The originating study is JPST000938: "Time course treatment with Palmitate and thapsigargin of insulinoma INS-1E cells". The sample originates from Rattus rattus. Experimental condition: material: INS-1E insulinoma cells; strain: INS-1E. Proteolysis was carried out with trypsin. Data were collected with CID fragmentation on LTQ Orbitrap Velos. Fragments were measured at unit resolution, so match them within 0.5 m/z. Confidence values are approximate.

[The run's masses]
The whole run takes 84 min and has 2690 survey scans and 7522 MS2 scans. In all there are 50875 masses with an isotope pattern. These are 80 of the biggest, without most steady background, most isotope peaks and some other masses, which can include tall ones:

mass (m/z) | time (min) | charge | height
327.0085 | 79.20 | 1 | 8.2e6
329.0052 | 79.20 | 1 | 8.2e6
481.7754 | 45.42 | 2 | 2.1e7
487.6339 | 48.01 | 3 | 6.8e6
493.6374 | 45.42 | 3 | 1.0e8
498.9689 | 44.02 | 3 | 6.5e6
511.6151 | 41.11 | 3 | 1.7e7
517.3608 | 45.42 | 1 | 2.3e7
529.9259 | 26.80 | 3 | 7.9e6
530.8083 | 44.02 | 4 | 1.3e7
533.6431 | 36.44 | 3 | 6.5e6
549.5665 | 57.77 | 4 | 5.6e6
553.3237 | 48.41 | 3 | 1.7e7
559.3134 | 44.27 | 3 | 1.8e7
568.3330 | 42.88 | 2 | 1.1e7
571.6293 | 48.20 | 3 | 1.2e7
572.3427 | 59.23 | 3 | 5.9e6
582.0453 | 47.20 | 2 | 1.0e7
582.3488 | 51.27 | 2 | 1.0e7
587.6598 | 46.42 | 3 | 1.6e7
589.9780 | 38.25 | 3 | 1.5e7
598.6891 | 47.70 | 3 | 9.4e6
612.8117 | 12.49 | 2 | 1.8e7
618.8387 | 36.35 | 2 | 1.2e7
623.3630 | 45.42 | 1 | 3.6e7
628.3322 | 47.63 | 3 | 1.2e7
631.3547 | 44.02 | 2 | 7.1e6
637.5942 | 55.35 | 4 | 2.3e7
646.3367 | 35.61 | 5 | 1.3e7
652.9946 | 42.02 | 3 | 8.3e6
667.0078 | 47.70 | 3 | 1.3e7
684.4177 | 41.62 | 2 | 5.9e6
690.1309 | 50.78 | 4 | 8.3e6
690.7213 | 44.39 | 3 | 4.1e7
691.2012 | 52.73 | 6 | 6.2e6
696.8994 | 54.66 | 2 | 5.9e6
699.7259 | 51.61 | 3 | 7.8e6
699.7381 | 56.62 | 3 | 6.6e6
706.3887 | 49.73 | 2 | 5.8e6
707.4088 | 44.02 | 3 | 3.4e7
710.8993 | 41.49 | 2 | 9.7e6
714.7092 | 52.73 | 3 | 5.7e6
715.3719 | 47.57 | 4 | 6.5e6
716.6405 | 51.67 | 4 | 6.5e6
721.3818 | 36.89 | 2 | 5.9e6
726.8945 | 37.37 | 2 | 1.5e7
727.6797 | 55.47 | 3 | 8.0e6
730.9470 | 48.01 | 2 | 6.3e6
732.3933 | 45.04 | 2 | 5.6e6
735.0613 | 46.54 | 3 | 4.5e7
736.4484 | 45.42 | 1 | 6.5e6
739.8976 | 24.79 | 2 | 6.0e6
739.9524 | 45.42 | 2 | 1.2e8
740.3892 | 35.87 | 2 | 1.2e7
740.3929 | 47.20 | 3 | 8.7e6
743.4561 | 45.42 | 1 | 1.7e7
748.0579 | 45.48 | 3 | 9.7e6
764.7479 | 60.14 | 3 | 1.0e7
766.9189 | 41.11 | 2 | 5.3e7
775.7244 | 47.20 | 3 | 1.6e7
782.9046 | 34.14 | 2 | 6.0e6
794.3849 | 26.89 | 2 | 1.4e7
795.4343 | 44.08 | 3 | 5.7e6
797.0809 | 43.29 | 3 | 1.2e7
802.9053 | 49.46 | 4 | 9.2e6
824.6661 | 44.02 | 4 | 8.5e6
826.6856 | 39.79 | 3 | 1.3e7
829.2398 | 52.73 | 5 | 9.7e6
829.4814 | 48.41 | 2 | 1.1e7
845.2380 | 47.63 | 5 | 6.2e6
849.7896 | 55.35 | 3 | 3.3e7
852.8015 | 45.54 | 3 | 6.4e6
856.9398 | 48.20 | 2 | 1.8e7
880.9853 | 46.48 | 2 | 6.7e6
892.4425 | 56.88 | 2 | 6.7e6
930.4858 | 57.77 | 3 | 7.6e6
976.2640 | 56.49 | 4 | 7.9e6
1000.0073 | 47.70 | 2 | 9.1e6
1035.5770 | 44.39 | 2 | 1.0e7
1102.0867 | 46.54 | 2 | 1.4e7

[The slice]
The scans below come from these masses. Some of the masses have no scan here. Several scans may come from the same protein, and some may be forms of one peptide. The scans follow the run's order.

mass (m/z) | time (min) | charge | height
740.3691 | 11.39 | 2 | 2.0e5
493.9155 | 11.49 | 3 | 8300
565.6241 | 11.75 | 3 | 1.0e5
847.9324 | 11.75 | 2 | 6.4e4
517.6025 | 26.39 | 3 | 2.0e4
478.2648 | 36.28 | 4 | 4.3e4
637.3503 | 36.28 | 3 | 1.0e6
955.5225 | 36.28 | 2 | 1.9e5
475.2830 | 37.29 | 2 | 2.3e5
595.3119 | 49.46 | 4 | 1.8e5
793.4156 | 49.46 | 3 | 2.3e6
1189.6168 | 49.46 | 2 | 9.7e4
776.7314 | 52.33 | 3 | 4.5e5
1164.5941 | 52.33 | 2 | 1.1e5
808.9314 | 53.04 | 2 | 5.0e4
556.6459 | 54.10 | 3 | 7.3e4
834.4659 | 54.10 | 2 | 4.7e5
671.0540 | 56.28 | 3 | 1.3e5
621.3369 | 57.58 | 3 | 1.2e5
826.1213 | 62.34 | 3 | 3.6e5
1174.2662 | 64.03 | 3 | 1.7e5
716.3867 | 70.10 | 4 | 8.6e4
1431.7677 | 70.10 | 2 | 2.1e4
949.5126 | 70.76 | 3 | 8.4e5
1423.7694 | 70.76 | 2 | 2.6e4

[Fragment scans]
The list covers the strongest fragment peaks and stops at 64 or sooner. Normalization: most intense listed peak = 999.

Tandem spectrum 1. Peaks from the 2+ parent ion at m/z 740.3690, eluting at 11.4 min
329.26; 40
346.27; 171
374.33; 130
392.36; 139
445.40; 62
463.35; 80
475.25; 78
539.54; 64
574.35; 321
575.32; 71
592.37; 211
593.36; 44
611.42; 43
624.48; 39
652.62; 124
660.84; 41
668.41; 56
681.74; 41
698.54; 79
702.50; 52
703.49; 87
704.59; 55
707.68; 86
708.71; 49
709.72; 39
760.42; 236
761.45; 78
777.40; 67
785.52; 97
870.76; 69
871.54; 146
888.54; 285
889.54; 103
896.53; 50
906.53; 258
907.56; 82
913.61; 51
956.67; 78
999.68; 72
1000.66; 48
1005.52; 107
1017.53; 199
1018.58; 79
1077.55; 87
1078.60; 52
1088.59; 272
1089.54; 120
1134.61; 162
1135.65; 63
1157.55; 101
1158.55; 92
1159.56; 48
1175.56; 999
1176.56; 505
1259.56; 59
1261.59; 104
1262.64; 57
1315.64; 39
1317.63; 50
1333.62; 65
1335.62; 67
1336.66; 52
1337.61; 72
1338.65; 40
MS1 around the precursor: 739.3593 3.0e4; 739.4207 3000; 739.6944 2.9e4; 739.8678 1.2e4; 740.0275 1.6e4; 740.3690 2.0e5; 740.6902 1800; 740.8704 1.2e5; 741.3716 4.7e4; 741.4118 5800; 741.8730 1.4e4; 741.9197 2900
Identified fragments: 346.27 (y3 +NGR), 475.25 (y4 +E), 574.35 (y5 +V), 760.42 (y7 +GE), 1017.53 (y9 +EQ), 1088.59 (y10 +A), 392.36 (b1 +(+304.21)-S), 463.35 (b2 +A), 592.37 (b3 +E), 777.40 (b5 +QG), 906.53 (b6 +E), 1005.52 (b7 +V), 1134.61 (b8 +E), 329.26 (y3-NH3), 871.54 (y8-NH3), 445.40 (b2-H2O), 702.50 (b4-H2O), 703.49 (y6 or b4-NH3), 888.54 (y8 or b6-H2O), 593.36 (b3 M+1), 761.45 (y7 M+1), 907.56 (b6 M+1), 1018.58 (y9 M+1), 1089.54 (y10 M+1), 1135.65 (b8 M+1)
First choice: (+304.21)-SAEQGEVENGR
Confidence: very strong
Protein: Trafficking protein particle complex subunit 6B (Trappc6b, D3ZES2, Rattus norvegicus)

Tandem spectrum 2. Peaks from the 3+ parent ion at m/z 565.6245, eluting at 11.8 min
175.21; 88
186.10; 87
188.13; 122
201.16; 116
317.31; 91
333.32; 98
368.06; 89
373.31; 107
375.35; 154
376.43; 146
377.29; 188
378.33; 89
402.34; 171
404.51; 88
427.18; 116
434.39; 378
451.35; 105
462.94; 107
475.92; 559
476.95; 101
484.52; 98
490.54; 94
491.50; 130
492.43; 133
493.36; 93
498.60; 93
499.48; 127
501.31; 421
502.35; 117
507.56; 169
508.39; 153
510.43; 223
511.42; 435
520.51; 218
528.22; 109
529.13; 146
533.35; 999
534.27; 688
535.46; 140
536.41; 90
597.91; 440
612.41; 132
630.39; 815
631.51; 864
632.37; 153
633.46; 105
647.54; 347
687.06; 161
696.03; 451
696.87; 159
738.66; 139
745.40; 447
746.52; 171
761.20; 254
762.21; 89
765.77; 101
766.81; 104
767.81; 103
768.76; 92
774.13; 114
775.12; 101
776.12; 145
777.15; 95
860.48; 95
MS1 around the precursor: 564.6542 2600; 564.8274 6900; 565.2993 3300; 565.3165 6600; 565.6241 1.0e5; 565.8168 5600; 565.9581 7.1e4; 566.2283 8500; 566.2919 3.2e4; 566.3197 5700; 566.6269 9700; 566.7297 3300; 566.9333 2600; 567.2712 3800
Identified fragments: 175.21 (y1 +R), 402.34 (y3 +VQ), 501.31 (y4 +V), 630.39 (y5 +E), 745.40 (y6 +D), 860.48 (y7 +D), 631.51 (y11 2+), 434.39 (b1 +(+304.21)-E), 475.92 (b6 2+), 533.35 (b7 2+ +D), 597.91 (b8 2+ +E), 647.54 (b9 2+ +V), 761.20 (b11 2+ +VQ), 612.41 (y5-H2O), 373.31 (y6 2+ or y9 3+), 502.35 (y4 M+1), 746.52 (y6 M+1)
First choice: (+304.21)-EGSRTDDEVVQR
Confidence: very strong
Protein: Endoplasmin (Hsp90b1, Q66HD0, Rattus norvegicus)

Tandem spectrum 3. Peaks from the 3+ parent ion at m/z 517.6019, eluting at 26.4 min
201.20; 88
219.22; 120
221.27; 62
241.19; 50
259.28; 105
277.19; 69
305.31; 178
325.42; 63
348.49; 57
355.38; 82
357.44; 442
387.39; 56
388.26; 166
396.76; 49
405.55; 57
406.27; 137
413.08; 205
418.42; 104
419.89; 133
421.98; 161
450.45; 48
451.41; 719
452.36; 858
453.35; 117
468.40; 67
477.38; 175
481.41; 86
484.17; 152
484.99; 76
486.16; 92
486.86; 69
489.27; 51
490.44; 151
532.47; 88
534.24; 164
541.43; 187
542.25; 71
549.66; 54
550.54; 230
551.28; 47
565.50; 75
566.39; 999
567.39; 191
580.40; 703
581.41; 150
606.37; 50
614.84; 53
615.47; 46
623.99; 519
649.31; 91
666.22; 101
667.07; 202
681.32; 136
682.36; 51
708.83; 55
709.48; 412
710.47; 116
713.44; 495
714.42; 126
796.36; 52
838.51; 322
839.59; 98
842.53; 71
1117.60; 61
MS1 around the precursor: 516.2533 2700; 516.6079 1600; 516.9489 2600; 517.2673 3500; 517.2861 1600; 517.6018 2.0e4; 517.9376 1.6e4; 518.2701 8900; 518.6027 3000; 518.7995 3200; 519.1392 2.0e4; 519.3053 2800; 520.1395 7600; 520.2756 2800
Identified fragments: 451.41 (y1 +K(+304.21)), 566.39 (y2 +D), 713.44 (y3 +M(+15.99)), 357.44 (y3 2+), 842.53 (y4 +E), 421.98 (y4 2+), 486.16 (y5 2+ +E), 550.54 (y6 2+ +Q), 452.36 (b1 +(+304.21)-F), 580.40 (b2 +Q), 709.48 (b3 +E), 355.38 (b3 2+), 838.51 (b4 +E), 419.89 (b4 2+), 477.38 (y5-H2O 2+), 541.43 (y6-H2O 2+), 453.35 (b1 M+1), 567.39 (y2 M+1), 581.41 (b2 M+1), 710.47 (b3 M+1), 714.42 (y3 M+1), 839.59 (b4 M+1)
First choice: (+304.21)-FQEEM(+15.99)DK(+304.21)
Confidence: very strong
Protein: Nucleolar GTP-binding protein 2 (Gnl2, F7ENI9, Rattus norvegicus)

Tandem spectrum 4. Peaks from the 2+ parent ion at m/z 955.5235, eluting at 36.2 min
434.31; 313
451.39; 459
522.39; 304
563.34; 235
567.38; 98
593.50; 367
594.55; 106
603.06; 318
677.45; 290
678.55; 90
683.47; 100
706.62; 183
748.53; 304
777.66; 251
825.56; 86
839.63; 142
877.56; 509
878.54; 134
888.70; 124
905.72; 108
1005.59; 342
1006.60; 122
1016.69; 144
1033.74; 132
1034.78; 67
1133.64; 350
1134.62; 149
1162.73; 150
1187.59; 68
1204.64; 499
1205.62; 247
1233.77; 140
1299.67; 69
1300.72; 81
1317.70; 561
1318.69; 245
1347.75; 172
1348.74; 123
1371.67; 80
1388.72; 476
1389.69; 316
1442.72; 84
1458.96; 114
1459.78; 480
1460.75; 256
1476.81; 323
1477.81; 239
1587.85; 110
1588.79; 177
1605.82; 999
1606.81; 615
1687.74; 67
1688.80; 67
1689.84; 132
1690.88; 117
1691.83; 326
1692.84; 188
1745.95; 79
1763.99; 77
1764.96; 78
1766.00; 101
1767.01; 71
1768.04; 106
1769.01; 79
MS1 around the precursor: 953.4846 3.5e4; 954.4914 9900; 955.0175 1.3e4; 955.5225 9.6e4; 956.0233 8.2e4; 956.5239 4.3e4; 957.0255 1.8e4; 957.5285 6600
Identified fragments: 451.39 (y1 +K(+304.21)), 522.39 (y2 +A), 593.50 (y3 +A), 706.62 (y4 +L), 777.66 (y5 +A), 905.72 (y6 +Q), 1033.74 (y7 +Q), 1162.73 (y8 +E), 1233.77 (y9 +A), 1347.75 (y10 +N), 1476.81 (y11 +E), 434.31 (b1 +(+304.21)-E), 563.34 (b2 +E), 677.45 (b3 +N), 748.53 (b4 +A), 877.56 (b5 +E), 1005.59 (b6 +Q), 1133.64 (b7 +Q), 1204.64 (b8 +A), 1317.70 (b9 +L), 1388.72 (b10 +A), 1459.78 (b11 +A), 888.70 (y6-NH3), 1016.69 (y7-NH3), 1187.59 (b8-NH3), 1299.67 (b9-H2O), 1300.72 (b9-NH3), 1371.67 (b10-NH3), 1442.72 (b11-NH3), 594.55 (y3 M+1), 678.55 (b3 M+1), 878.54 (b5 M+1), 1006.60 (b6 M+1), 1034.78 (y7 M+1), 1134.62 (b7 M+1), 1205.62 (b8 M+1), 1318.69 (b9 M+1), 1348.74 (y10 M+1), 1389.69 (b10 M+1), 1460.75 (b11 M+1), 1477.81 (y11 M+1)
First choice: (+304.21)-EENAEQQALAAK(+304.21)
Confidence: very strong
Protein: Structural maintenance of chromosomes protein 3 (Smc3, P97690, Rattus norvegicus)

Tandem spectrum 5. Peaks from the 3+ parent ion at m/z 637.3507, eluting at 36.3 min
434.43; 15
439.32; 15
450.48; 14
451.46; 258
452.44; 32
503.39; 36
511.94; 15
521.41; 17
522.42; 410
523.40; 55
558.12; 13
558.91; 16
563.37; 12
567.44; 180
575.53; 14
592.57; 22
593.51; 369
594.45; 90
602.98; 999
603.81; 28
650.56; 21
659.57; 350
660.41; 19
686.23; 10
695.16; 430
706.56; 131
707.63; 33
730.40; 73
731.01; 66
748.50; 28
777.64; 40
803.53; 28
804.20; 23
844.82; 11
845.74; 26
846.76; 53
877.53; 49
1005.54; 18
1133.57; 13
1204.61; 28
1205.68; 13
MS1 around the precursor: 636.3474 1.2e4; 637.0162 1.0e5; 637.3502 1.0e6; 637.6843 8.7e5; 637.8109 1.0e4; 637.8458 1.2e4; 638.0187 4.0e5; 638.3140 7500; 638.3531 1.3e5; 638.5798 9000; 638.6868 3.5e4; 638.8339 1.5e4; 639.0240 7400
The same neutral mass as scan 4, at another charge and at about the same time. Shared peaks include that scan's b5, b6, b8, y1, y2, y3, y4 and y5.
Identified fragments: 451.46 (y1 +K(+304.21)), 522.42 (y2 +A), 593.51 (y3 +A), 706.56 (y4 +L), 777.64 (y5 +A), 563.37 (b2 +(+304.21)-EE), 748.50 (b4 +NA), 877.53 (b5 +E), 1005.54 (b6 +Q), 503.39 (b6 2+), 567.44 (b7 2+ +Q), 1204.61 (b8 +A), 602.98 (b8 2+), 659.57 (b9 2+ +L), 695.16 (b10 2+ +A), 650.56 (b9-H2O 2+), 452.44 (y1 M+1), 523.40 (y2 M+1), 594.45 (y3 M+1), 707.63 (y4 M+1), 1205.68 (b8 M+1)
First choice: (+304.21)-EENAEQQALAAK(+304.21)
Confidence: very strong
Protein: Structural maintenance of chromosomes protein 3 (Smc3, P97690, Rattus norvegicus)

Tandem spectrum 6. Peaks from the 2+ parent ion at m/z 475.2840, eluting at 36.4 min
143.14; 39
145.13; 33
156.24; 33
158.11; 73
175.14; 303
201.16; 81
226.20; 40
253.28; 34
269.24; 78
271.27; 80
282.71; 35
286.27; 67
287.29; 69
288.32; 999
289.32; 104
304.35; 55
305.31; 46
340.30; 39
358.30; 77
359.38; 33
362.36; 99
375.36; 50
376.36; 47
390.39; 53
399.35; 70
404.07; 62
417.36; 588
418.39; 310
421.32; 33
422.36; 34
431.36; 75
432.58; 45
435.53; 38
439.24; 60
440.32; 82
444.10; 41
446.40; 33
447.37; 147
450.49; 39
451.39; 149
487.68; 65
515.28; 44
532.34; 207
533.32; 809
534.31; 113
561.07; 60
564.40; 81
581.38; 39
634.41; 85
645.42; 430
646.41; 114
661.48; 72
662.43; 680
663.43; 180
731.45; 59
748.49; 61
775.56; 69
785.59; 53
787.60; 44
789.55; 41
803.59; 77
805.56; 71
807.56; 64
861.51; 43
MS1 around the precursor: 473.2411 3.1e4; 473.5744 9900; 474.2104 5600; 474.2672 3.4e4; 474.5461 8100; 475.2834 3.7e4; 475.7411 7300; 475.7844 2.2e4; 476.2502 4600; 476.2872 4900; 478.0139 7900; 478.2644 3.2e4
Identified fragments: none
First choice: none found

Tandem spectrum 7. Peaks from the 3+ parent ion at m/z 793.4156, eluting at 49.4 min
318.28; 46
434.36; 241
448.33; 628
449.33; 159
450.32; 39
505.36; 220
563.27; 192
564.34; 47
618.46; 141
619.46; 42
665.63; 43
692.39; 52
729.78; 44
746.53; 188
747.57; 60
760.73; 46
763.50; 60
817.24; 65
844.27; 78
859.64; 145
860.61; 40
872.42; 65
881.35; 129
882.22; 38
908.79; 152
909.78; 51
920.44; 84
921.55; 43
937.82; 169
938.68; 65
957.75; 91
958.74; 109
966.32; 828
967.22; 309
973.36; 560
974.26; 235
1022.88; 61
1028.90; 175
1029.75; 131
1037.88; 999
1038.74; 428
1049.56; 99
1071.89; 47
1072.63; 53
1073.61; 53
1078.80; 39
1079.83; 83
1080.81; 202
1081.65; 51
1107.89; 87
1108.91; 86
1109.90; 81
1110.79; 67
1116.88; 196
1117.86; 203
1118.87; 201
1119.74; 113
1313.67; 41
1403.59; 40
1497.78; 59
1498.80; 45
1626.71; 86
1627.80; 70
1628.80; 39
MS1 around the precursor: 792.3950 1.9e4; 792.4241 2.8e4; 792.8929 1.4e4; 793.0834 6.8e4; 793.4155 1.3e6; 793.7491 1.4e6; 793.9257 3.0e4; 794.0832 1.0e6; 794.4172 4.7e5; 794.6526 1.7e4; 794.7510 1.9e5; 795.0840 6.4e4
Identified fragments: 448.33 (y3 +LC(+57.02)R), 563.27 (y4 +D), 692.39 (y5 +E), 920.44 (y7 +EV), 1049.56 (y8 +E), 760.73 (y12 2+), 817.24 (y13 2+ +L), 881.35 (y14 2+ +Q), 937.82 (y15 2+ +I), 973.36 (y16 2+ +A), 434.36 (b1 +(+304.21)-E), 505.36 (b2 +A), 618.46 (b3 +I), 746.53 (b4 +Q), 859.64 (b5 +L), 958.74 (b6 +V), 1072.63 (b7 +N), 665.63 (b9 2+ +TR), 844.27 (b12 2+ +EEV), 908.79 (b13 2+ +E), 966.32 (b14 2+ +D), 1022.88 (b15 2+ +L), 318.28 (y2-NH3), 449.33 (y3 M+1), 564.34 (y4 M+1), 619.46 (b3 M+1), 747.57 (b4 M+1), 860.61 (b5 M+1), 921.55 (y7 M+1)
First choice: (+304.21)-EAIQLVNTREEVEDLC(+57.02)R
Confidence: very strong
Protein: Delta-1-pyrroline-5-carboxylate synthase (Aldh18a1, A0A8I6AAN3, Rattus norvegicus)

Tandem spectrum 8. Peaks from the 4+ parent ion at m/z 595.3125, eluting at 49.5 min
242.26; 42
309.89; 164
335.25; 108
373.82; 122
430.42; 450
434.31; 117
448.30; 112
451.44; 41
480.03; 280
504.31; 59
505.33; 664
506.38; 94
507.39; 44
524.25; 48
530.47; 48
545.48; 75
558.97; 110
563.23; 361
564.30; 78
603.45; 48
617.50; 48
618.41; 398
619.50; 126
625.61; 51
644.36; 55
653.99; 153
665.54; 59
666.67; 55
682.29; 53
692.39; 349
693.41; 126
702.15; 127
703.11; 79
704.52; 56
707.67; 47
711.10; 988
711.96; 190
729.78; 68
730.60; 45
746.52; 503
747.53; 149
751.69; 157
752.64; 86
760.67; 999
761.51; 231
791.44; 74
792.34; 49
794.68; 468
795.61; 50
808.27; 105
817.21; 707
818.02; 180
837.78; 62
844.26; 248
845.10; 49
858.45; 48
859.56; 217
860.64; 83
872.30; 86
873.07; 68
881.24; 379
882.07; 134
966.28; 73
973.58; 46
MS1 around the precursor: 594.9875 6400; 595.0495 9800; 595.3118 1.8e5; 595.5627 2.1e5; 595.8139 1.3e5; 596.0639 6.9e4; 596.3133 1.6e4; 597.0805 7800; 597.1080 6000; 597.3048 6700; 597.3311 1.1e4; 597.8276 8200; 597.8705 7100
Same neutral mass as scan 7, in a different charge state and at about the same time. The peaks in common include scan 7's b12 2+, b14 2+, y3, y4, y5, y12 2+, y13 2+ and y14 2+.
Identified fragments: 335.25 (y2 +C(+57.02)R), 448.30 (y3 +L), 563.23 (y4 +D), 692.39 (y5 +E), 791.44 (y6 +V), 603.45 (y9 2+ +REE), 653.99 (y10 2+ +T), 711.10 (y11 2+ +N), 760.67 (y12 2+ +V), 817.21 (y13 2+ +L), 881.24 (y14 2+ +Q), 434.31 (b1 +(+304.21)-E), 505.33 (b2 +A), 618.41 (b3 +I), 309.89 (b3 2+), 746.52 (b4 +Q), 373.82 (b4 2+), 859.56 (b5 +L), 480.03 (b6 2+ +V), 665.54 (b9 2+ +NTR), 794.68 (b11 2+ +EE), 844.26 (b12 2+ +V), 966.28 (b14 2+ +ED), 506.38 (b2 M+1), 564.30 (y4 M+1), 619.50 (b3 M+1), 693.41 (y5 M+1), 747.53 (b4 M+1), 792.34 (y6 M+1), 860.64 (b5 M+1)
First choice: (+304.21)-EAIQLVNTREEVEDLC(+57.02)R
Confidence: very strong
Protein: Delta-1-pyrroline-5-carboxylate synthase (Aldh18a1, A0A8I6AAN3, Rattus norvegicus)

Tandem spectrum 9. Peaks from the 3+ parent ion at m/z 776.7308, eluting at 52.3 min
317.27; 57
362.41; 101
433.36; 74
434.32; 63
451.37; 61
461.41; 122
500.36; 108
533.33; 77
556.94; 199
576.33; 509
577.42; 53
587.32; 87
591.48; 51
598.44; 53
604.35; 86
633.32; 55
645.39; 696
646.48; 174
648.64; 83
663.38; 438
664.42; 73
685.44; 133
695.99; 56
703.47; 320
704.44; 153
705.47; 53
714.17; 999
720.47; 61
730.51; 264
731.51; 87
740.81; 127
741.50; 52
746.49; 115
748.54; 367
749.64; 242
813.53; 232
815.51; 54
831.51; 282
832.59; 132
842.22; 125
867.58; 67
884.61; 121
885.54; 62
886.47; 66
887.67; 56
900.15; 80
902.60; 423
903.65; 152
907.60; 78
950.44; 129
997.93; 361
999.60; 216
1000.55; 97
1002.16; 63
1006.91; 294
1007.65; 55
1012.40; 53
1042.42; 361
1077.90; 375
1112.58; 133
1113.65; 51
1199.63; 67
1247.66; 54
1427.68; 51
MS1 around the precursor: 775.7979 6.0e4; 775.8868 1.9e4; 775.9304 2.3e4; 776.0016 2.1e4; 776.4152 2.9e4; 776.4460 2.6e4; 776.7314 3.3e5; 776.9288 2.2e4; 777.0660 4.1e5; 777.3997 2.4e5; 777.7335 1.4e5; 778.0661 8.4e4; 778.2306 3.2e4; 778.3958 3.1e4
Identified fragments: 317.27 (y3 +AAR), 646.48 (y6 +DTL), 703.47 (y7 +G), 831.51 (y8 +Q), 902.60 (y9 +A), 815.51 (b4), 886.47 (b5 +A), 999.60 (b6 +L), 1112.58 (b7 +L), 1199.63 (b8 +S), 714.17 (b10 2+ +NL), 842.22 (b13 2+ +AQG), 950.44 (b15 2+ +DT), 1006.91 (b16 2+ +L), 1042.42 (b17 2+ +A), 1077.90 (b18 2+ +A), 685.44 (y7-H2O), 748.54 (y15-H2O 2+), 648.64 (b9-H2O 2+), 997.93 (b16-H2O 2+), 813.53 (b12 2+ or y8-H2O), 704.44 (y7 M+1), 832.59 (y8 M+1), 903.65 (y9 M+1), 1000.55 (b6 M+1), 1113.65 (b7 M+1)
First choice: (+304.21)-EM(+15.99)SM(+15.99)ALLSNLAQGDTLAAR
Confidence: very strong
Protein: AT-rich interaction domain 1B (Arid1b, A0ABK0M6J6, Rattus norvegicus)

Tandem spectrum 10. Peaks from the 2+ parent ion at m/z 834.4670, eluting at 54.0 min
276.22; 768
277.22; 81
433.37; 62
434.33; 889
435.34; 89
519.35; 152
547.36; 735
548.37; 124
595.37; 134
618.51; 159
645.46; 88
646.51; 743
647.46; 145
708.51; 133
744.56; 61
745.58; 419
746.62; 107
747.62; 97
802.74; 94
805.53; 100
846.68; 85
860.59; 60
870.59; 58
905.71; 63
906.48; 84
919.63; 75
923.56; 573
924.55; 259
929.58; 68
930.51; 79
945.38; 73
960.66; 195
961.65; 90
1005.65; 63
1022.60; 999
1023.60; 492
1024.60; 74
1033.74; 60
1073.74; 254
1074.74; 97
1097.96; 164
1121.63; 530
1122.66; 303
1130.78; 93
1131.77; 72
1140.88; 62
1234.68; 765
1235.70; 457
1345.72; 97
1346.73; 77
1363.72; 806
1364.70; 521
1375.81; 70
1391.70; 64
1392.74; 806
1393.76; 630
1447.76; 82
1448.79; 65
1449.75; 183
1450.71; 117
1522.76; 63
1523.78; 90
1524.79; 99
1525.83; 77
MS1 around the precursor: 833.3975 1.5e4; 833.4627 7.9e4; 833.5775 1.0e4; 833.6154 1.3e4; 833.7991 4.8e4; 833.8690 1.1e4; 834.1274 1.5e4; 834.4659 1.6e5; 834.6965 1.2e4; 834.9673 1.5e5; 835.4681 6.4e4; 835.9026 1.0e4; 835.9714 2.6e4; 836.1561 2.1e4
Identified fragments: 276.22 (y2 +TR), 595.37 (y5 +GFD), 708.51 (y6 +L), 923.56 (y8 +TN), 1022.60 (y9 +V), 1121.63 (y10 +V), 1234.68 (y11 +L), 434.33 (b1 +(+304.21)-E), 547.36 (b2 +L), 646.51 (b3 +V), 745.58 (b4 +V), 846.68 (b5 +T), 960.66 (b6 +N), 1073.74 (b7 +L), 1130.78 (b8 +G), 1392.74 (b10 +FD), 805.53 (y7-NH3), 906.48 (y8-NH3), 1005.65 (y9-NH3), 1375.81 (b10-NH3), 519.35 (a2), 618.51 (a3), 435.34 (b1 M+1), 548.37 (b2 M+1), 647.46 (b3 M+1), 746.62 (b4 M+1), 924.55 (y8 M+1), 961.65 (b6 M+1), 1023.60 (y9 M+1), 1074.74 (b7 M+1), 1122.66 (y10 M+1), 1131.77 (b8 M+1), 1235.70 (y11 M+1), 1393.76 (b10 M+1)
First choice: (+304.21)-ELVVTNLGFDTR
Confidence: very strong
Protein: ATP-dependent 6-phosphofructokinase, platelet type (Pfkp, P47860, Rattus norvegicus)

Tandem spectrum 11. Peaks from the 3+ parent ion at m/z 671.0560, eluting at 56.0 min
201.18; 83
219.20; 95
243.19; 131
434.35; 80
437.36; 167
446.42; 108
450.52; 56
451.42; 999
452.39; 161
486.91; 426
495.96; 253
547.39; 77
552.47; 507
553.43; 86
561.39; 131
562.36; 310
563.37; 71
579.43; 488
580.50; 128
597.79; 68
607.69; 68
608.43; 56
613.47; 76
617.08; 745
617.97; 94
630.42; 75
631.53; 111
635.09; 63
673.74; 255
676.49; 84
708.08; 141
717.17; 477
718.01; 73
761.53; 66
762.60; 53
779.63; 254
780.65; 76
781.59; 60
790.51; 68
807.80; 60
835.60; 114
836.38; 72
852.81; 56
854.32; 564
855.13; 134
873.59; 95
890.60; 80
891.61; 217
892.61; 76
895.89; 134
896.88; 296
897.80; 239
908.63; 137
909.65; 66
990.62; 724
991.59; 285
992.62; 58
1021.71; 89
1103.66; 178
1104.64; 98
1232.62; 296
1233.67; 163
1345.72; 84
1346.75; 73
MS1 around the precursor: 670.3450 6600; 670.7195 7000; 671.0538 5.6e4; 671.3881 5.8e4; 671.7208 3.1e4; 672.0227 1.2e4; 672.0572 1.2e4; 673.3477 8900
Identified fragments: 451.42 (y1 +K(+304.21)), 579.43 (y2 +Q), 779.63 (y4 +LS), 908.63 (y5 +E), 1021.71 (y6 +L), 434.35 (b1 +(+304.21)-E), 547.39 (b2 +L), 676.49 (b3 +E), 790.51 (b4 +N), 990.62 (b6 +TV), 495.96 (b6 2+), 1103.66 (b7 +L), 552.47 (b7 2+), 1232.62 (b8 +E), 617.08 (b8 2+), 1345.72 (b9 +L), 673.74 (b9 2+), 717.17 (b10 2+ +S), 761.53 (y4-H2O), 890.60 (y5-H2O), 873.59 (b5-H2O), 486.91 (b6-H2O 2+), 708.08 (b10-H2O 2+), 891.61 (b5 or y5-NH3), 452.39 (y1 M+1), 580.50 (y2 M+1), 909.65 (y5 M+1), 991.59 (b6 M+1), 1104.64 (b7 M+1), 1233.67 (b8 M+1), 1346.75 (b9 M+1)
First choice: (+304.21)-ELENTVLELSQK(+304.21)
Confidence: very strong
Protein: Golgin subfamily A member 4 (Golga4, Q5U4E6, Rattus norvegicus)

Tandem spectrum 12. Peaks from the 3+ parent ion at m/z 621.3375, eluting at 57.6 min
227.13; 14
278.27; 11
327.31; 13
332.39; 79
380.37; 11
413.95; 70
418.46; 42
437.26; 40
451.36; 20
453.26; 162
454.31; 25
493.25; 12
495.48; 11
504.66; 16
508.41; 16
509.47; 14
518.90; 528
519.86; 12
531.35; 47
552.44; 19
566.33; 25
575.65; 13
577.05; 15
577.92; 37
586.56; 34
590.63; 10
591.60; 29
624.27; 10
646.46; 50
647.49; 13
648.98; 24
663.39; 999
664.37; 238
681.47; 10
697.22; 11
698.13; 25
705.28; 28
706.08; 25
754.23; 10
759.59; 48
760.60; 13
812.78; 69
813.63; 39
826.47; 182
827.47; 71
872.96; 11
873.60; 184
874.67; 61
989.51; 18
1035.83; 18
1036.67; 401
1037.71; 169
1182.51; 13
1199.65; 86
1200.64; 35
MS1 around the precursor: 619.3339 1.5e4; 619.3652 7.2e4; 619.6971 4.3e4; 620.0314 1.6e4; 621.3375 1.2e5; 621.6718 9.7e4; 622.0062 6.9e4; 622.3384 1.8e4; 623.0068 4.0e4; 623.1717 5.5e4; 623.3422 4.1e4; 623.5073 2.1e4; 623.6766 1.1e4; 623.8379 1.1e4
Identified fragments: 453.26 (y4), 566.33 (y5 +I), 663.39 (y6 +P), 332.39 (y6 2+), 826.47 (y7 +Y), 413.95 (y7 2+), 989.51 (y8 +Y), 418.46 (b1 +(+304.21)-I), 531.35 (b2 +I), 646.46 (b3 +D), 759.59 (b4 +I), 873.60 (b5 +N), 1036.67 (b6 +Y), 518.90 (b6 2+), 648.98 (b8 2+ +YP), 591.60 (b7-H2O 2+), 1199.65 (b7 or y10-NH3), 454.31 (y4 M+1), 647.49 (b3 M+1), 664.37 (y6 M+1), 760.60 (b4 M+1), 827.47 (y7 M+1), 874.67 (b5 M+1), 1037.71 (b6 M+1)
First choice: (+304.21)-IIDINYYPIPEAH
Confidence: very strong
Protein: Ribonucleoside-diphosphate reductase (Rrm1, A0A8I5Y915, Rattus norvegicus)

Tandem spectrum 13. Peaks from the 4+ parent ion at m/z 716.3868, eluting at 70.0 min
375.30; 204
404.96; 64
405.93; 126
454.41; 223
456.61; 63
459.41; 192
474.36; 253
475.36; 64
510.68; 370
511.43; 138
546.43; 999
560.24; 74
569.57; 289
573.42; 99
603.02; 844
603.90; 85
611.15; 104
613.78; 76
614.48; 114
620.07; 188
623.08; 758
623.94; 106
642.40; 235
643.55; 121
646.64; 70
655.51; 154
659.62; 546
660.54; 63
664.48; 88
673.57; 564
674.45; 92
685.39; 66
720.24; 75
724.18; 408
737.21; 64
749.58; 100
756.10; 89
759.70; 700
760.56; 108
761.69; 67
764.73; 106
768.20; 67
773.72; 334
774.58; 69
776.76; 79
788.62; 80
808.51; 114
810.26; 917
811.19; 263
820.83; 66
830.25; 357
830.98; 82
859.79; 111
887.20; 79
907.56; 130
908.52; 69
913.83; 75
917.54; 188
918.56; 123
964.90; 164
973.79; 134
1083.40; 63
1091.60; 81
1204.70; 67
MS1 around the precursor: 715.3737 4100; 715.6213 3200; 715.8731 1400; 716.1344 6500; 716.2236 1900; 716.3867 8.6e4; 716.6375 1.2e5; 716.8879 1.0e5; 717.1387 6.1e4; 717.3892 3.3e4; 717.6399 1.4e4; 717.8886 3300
Identified fragments: 375.30 (y3 +SLR), 474.36 (y4 +V), 573.42 (y5 +V), 917.54 (y8 +P(+15.99)AC(+57.02)), 459.41 (y8 2+), 623.08 (y11 2+ +PET), 673.57 (y12 2+ +T), 773.72 (y14 2+ +EA), 830.25 (y15 2+ +L), 808.51 (b5), 907.56 (b6 +V), 1091.60 (b8 +LA), 546.43 (b8 2+), 1204.70 (b9 +L), 603.02 (b9 2+), 659.62 (b10 2+ +L), 724.18 (b11 2+ +E), 759.70 (b12 2+ +A), 810.26 (b13 2+ +T), 973.79 (b16 2+ +PET), 664.48 (y12-H2O 2+), 475.36 (y4 M+1), 908.52 (b6 M+1), 918.56 (y8 M+1)
First choice: (+304.21)-M(+15.99)GVEAVLALLEATPETP(+15.99)AC(+57.02)VVSLR
Confidence: moderate
Protein: ATP-dependent 6-phosphofructokinase, platelet type (Pfkp, P47860, Rattus norvegicus), if the peptide is right

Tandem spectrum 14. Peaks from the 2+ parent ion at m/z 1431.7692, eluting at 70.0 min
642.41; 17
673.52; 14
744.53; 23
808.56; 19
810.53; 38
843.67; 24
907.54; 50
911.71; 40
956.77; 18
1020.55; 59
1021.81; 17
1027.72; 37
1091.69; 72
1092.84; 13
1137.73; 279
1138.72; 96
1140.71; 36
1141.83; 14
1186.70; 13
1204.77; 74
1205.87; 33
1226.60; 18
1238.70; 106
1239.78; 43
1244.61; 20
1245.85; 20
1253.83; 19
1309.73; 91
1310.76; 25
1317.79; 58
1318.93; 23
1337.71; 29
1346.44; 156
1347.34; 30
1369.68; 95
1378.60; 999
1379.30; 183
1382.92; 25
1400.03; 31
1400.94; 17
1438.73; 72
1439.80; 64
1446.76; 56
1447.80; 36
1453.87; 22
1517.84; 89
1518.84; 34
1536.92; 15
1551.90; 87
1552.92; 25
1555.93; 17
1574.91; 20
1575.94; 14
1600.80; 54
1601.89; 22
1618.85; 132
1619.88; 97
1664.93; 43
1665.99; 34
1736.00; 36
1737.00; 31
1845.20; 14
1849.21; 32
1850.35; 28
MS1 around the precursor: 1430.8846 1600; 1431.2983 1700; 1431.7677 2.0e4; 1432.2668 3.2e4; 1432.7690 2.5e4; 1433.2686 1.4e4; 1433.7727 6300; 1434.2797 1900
Identified fragments: 1244.61 (y11), 907.54 (b6), 1020.55 (b7 +L), 1091.69 (b8 +A), 1204.77 (b9 +L), 1317.79 (b10 +L), 1446.76 (b11 +E), 1517.84 (b12 +A), 1618.85 (b13 +T), 1186.70 (b9-H2O), 1600.80 (b13-H2O), 1092.84 (b8 M+1), 1205.87 (b9 M+1), 1318.93 (b10 M+1), 1447.80 (b11 M+1), 1518.84 (b12 M+1), 1601.89 (b13-H2O M+1), 1619.88 (b13 M+1)
First choice: (+304.21)-M(+15.99)GVEAVLALLEATPETP(+15.99)AC(+57.02)VVSLR
Confidence: very weak
Lower-ranked matches: (+304.21)-M(+15.99)GVEAVLALLEATP(+15.99)ETPAC(+57.02)VVSLR (very weak)
These differ only in where the modification sits.
Protein: ATP-dependent 6-phosphofructokinase, platelet type (Pfkp, P47860, Rattus norvegicus), if the peptide is right

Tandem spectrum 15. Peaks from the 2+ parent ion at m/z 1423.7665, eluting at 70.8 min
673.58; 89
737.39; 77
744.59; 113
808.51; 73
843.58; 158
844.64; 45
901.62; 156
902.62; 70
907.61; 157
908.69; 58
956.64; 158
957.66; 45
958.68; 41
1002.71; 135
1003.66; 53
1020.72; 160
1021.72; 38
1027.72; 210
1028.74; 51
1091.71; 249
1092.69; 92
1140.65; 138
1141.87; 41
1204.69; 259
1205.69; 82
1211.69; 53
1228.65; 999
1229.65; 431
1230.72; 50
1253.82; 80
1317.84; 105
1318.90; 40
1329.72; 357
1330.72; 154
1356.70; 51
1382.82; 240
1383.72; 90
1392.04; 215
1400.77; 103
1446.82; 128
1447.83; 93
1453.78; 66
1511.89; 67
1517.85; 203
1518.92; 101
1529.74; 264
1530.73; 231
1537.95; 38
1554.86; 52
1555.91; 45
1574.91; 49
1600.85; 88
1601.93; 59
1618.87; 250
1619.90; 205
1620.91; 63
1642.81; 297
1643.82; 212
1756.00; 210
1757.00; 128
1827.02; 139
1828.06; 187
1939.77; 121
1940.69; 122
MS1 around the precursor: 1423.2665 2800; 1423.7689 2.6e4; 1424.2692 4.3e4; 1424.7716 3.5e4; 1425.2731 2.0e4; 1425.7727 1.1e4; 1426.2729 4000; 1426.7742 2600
Identified fragments: 901.62 (y8), 1228.65 (y11 +PET), 1329.72 (y12 +T), 1400.77 (y13 +A), 1529.74 (y14 +E), 1642.81 (y15 +L), 1756.00 (y16 +L), 1827.02 (y17 +A), 737.39 (b4), 808.51 (b5 +A), 907.61 (b6 +V), 1020.72 (b7 +L), 1091.71 (b8 +A), 1204.69 (b9 +L), 1317.84 (b10 +L), 1446.82 (b11 +E), 1517.85 (b12 +A), 1618.87 (b13 +T), 1211.69 (y11-NH3), 1382.82 (y13-H2O), 1511.89 (y14-H2O), 1600.85 (b13-H2O), 1002.71 (y9 or b7-H2O), 902.62 (y8 M+1), 908.69 (b6 M+1), 1021.72 (b7 M+1), 1092.69 (b8 M+1), 1205.69 (b9 M+1), 1229.65 (y11 M+1), 1318.90 (b10 M+1), 1330.72 (y12 M+1), 1383.72 (y13-H2O M+1), 1447.83 (b11 M+1), 1518.92 (b12 M+1), 1530.73 (y14 M+1), 1601.93 (b13-H2O M+1), 1619.90 (b13 M+1), 1643.82 (y15 M+1), 1757.00 (y16 M+1)
First choice: (+304.21)-M(+15.99)GVEAVLALLEATPETPAC(+57.02)VVSLR
Confidence: very strong
Protein: ATP-dependent 6-phosphofructokinase, platelet type (Pfkp, P47860, Rattus norvegicus)

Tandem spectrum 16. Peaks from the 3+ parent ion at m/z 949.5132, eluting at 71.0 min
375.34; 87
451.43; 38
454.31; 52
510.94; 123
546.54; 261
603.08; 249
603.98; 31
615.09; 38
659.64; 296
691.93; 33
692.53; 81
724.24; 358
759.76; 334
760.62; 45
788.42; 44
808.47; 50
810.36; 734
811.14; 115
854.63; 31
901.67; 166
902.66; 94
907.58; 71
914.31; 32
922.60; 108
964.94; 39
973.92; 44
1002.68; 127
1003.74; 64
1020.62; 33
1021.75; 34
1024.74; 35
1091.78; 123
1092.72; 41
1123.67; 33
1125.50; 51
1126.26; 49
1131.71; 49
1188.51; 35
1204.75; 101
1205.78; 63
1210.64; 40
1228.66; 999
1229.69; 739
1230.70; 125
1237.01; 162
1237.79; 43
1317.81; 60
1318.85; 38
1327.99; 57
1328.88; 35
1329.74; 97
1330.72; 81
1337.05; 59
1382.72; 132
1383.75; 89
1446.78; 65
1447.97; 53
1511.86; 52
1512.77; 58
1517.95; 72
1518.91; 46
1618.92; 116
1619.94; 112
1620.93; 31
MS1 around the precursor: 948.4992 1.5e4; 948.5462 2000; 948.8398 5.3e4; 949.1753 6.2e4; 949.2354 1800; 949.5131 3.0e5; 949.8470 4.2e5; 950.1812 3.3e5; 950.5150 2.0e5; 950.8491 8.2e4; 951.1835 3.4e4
Same neutral mass as scan 15, in a different charge state and at about the same time. The peaks in common include that scan's b9, b10, b11, b12, b13, y8, y11 and y12.
Identified fragments: 375.34 (y3 +SLR), 901.67 (y8), 451.43 (y8 2+), 1002.68 (y9 +T), 1131.71 (y10 +E), 1228.66 (y11 +P), 615.09 (y11 2+), 1329.74 (y12 +T), 808.47 (b5), 907.58 (b6 +V), 1020.62 (b7 +L), 510.94 (b7 2+), 1091.78 (b8 +A), 546.54 (b8 2+), 1204.75 (b9 +L), 603.08 (b9 2+), 1317.81 (b10 +L), 659.64 (b10 2+), 1446.78 (b11 +E), 724.24 (b11 2+), 1517.95 (b12 +A), 759.76 (b12 2+), 1618.92 (b13 +T), 810.36 (b13 2+), 1237.01 (b21 2+), 1337.05 (b23 2+ +SL), 1210.64 (y11-H2O), 1382.72 (y13-H2O), 1511.86 (y14-H2O), 1512.77 (y14-NH3), 1327.99 (b23-H2O 2+), 902.66 (y8 M+1), 1003.74 (y9 M+1), 1092.72 (b8 M+1), 1205.78 (b9 M+1), 1229.69 (y11 M+1), 1318.85 (b10 M+1), 1330.72 (y12 M+1), 1383.75 (y13-H2O M+1), 1447.97 (b11 M+1), 1518.91 (b12 M+1), 1619.94 (b13 M+1)
First choice: (+304.21)-M(+15.99)GVEAVLALLEATPETPAC(+57.02)VVSLR
Confidence: very strong
Protein: ATP-dependent 6-phosphofructokinase, platelet type (Pfkp, P47860, Rattus norvegicus)

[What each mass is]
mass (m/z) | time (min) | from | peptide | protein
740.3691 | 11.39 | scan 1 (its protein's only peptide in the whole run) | (+304.21)-SAEQGEVENGR | Trappc6b (rests on one peptide)
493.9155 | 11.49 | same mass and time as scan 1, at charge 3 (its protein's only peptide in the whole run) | (+304.21)-SAEQGEVENGR | Trappc6b (rests on one peptide)
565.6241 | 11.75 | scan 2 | (+304.21)-EGSRTDDEVVQR | Hsp90b1
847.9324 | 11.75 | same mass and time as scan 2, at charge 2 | (+304.21)-EGSRTDDEVVQR | Hsp90b1
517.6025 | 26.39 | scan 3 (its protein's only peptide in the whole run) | (+304.21)-FQEEM(+15.99)DK(+304.21) | Gnl2 (rests on one peptide)
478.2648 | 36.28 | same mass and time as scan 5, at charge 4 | (+304.21)-EENAEQQALAAK(+304.21) | Smc3
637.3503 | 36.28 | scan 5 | (+304.21)-EENAEQQALAAK(+304.21) | Smc3
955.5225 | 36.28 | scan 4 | (+304.21)-EENAEQQALAAK(+304.21) | Smc3
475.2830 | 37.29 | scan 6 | unknown | -
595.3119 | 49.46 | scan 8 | (+304.21)-EAIQLVNTREEVEDLC(+57.02)R | Aldh18a1
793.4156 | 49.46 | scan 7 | (+304.21)-EAIQLVNTREEVEDLC(+57.02)R | Aldh18a1
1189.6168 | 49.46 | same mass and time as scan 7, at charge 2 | (+304.21)-EAIQLVNTREEVEDLC(+57.02)R | Aldh18a1
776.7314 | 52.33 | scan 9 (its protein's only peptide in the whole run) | (+304.21)-EM(+15.99)SM(+15.99)ALLSNLAQGDTLAAR | Arid1b (rests on one peptide)
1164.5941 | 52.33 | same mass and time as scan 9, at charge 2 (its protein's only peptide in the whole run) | (+304.21)-EM(+15.99)SM(+15.99)ALLSNLAQGDTLAAR | Arid1b (rests on one peptide)
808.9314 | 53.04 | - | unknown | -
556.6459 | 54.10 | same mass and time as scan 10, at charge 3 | (+304.21)-ELVVTNLGFDTR | Pfkp
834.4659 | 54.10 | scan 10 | (+304.21)-ELVVTNLGFDTR | Pfkp
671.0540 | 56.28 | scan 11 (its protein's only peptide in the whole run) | (+304.21)-ELENTVLELSQK(+304.21) | Golga4 (rests on one peptide)
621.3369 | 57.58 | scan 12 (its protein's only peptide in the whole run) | (+304.21)-IIDINYYPIPEAH | Rrm1 (rests on one peptide)
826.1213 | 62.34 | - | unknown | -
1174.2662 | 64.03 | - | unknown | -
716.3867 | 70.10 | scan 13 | (+304.21)-M(+15.99)GVEAVLALLEATPETP(+15.99)AC(+57.02)VVSLR (uncertain) | Pfkp, if the peptide is right
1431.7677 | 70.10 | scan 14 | (+304.21)-M(+15.99)GVEAVLALLEATPETP(+15.99)AC(+57.02)VVSLR (only a guess) | Pfkp, if the peptide is right
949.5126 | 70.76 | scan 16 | (+304.21)-M(+15.99)GVEAVLALLEATPETPAC(+57.02)VVSLR | Pfkp
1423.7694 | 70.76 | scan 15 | (+304.21)-M(+15.99)GVEAVLALLEATPETPAC(+57.02)VVSLR | Pfkp

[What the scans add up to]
- Scans 10, 15 and 16: 2 peptides of ATP-dependent 6-phosphofructokinase, platelet type (Pfkp, P47860, Rattus norvegicus). These scans cover residues 290-301 and 325-348 of its 788 residues. Scans 13 and 14 may belong here too.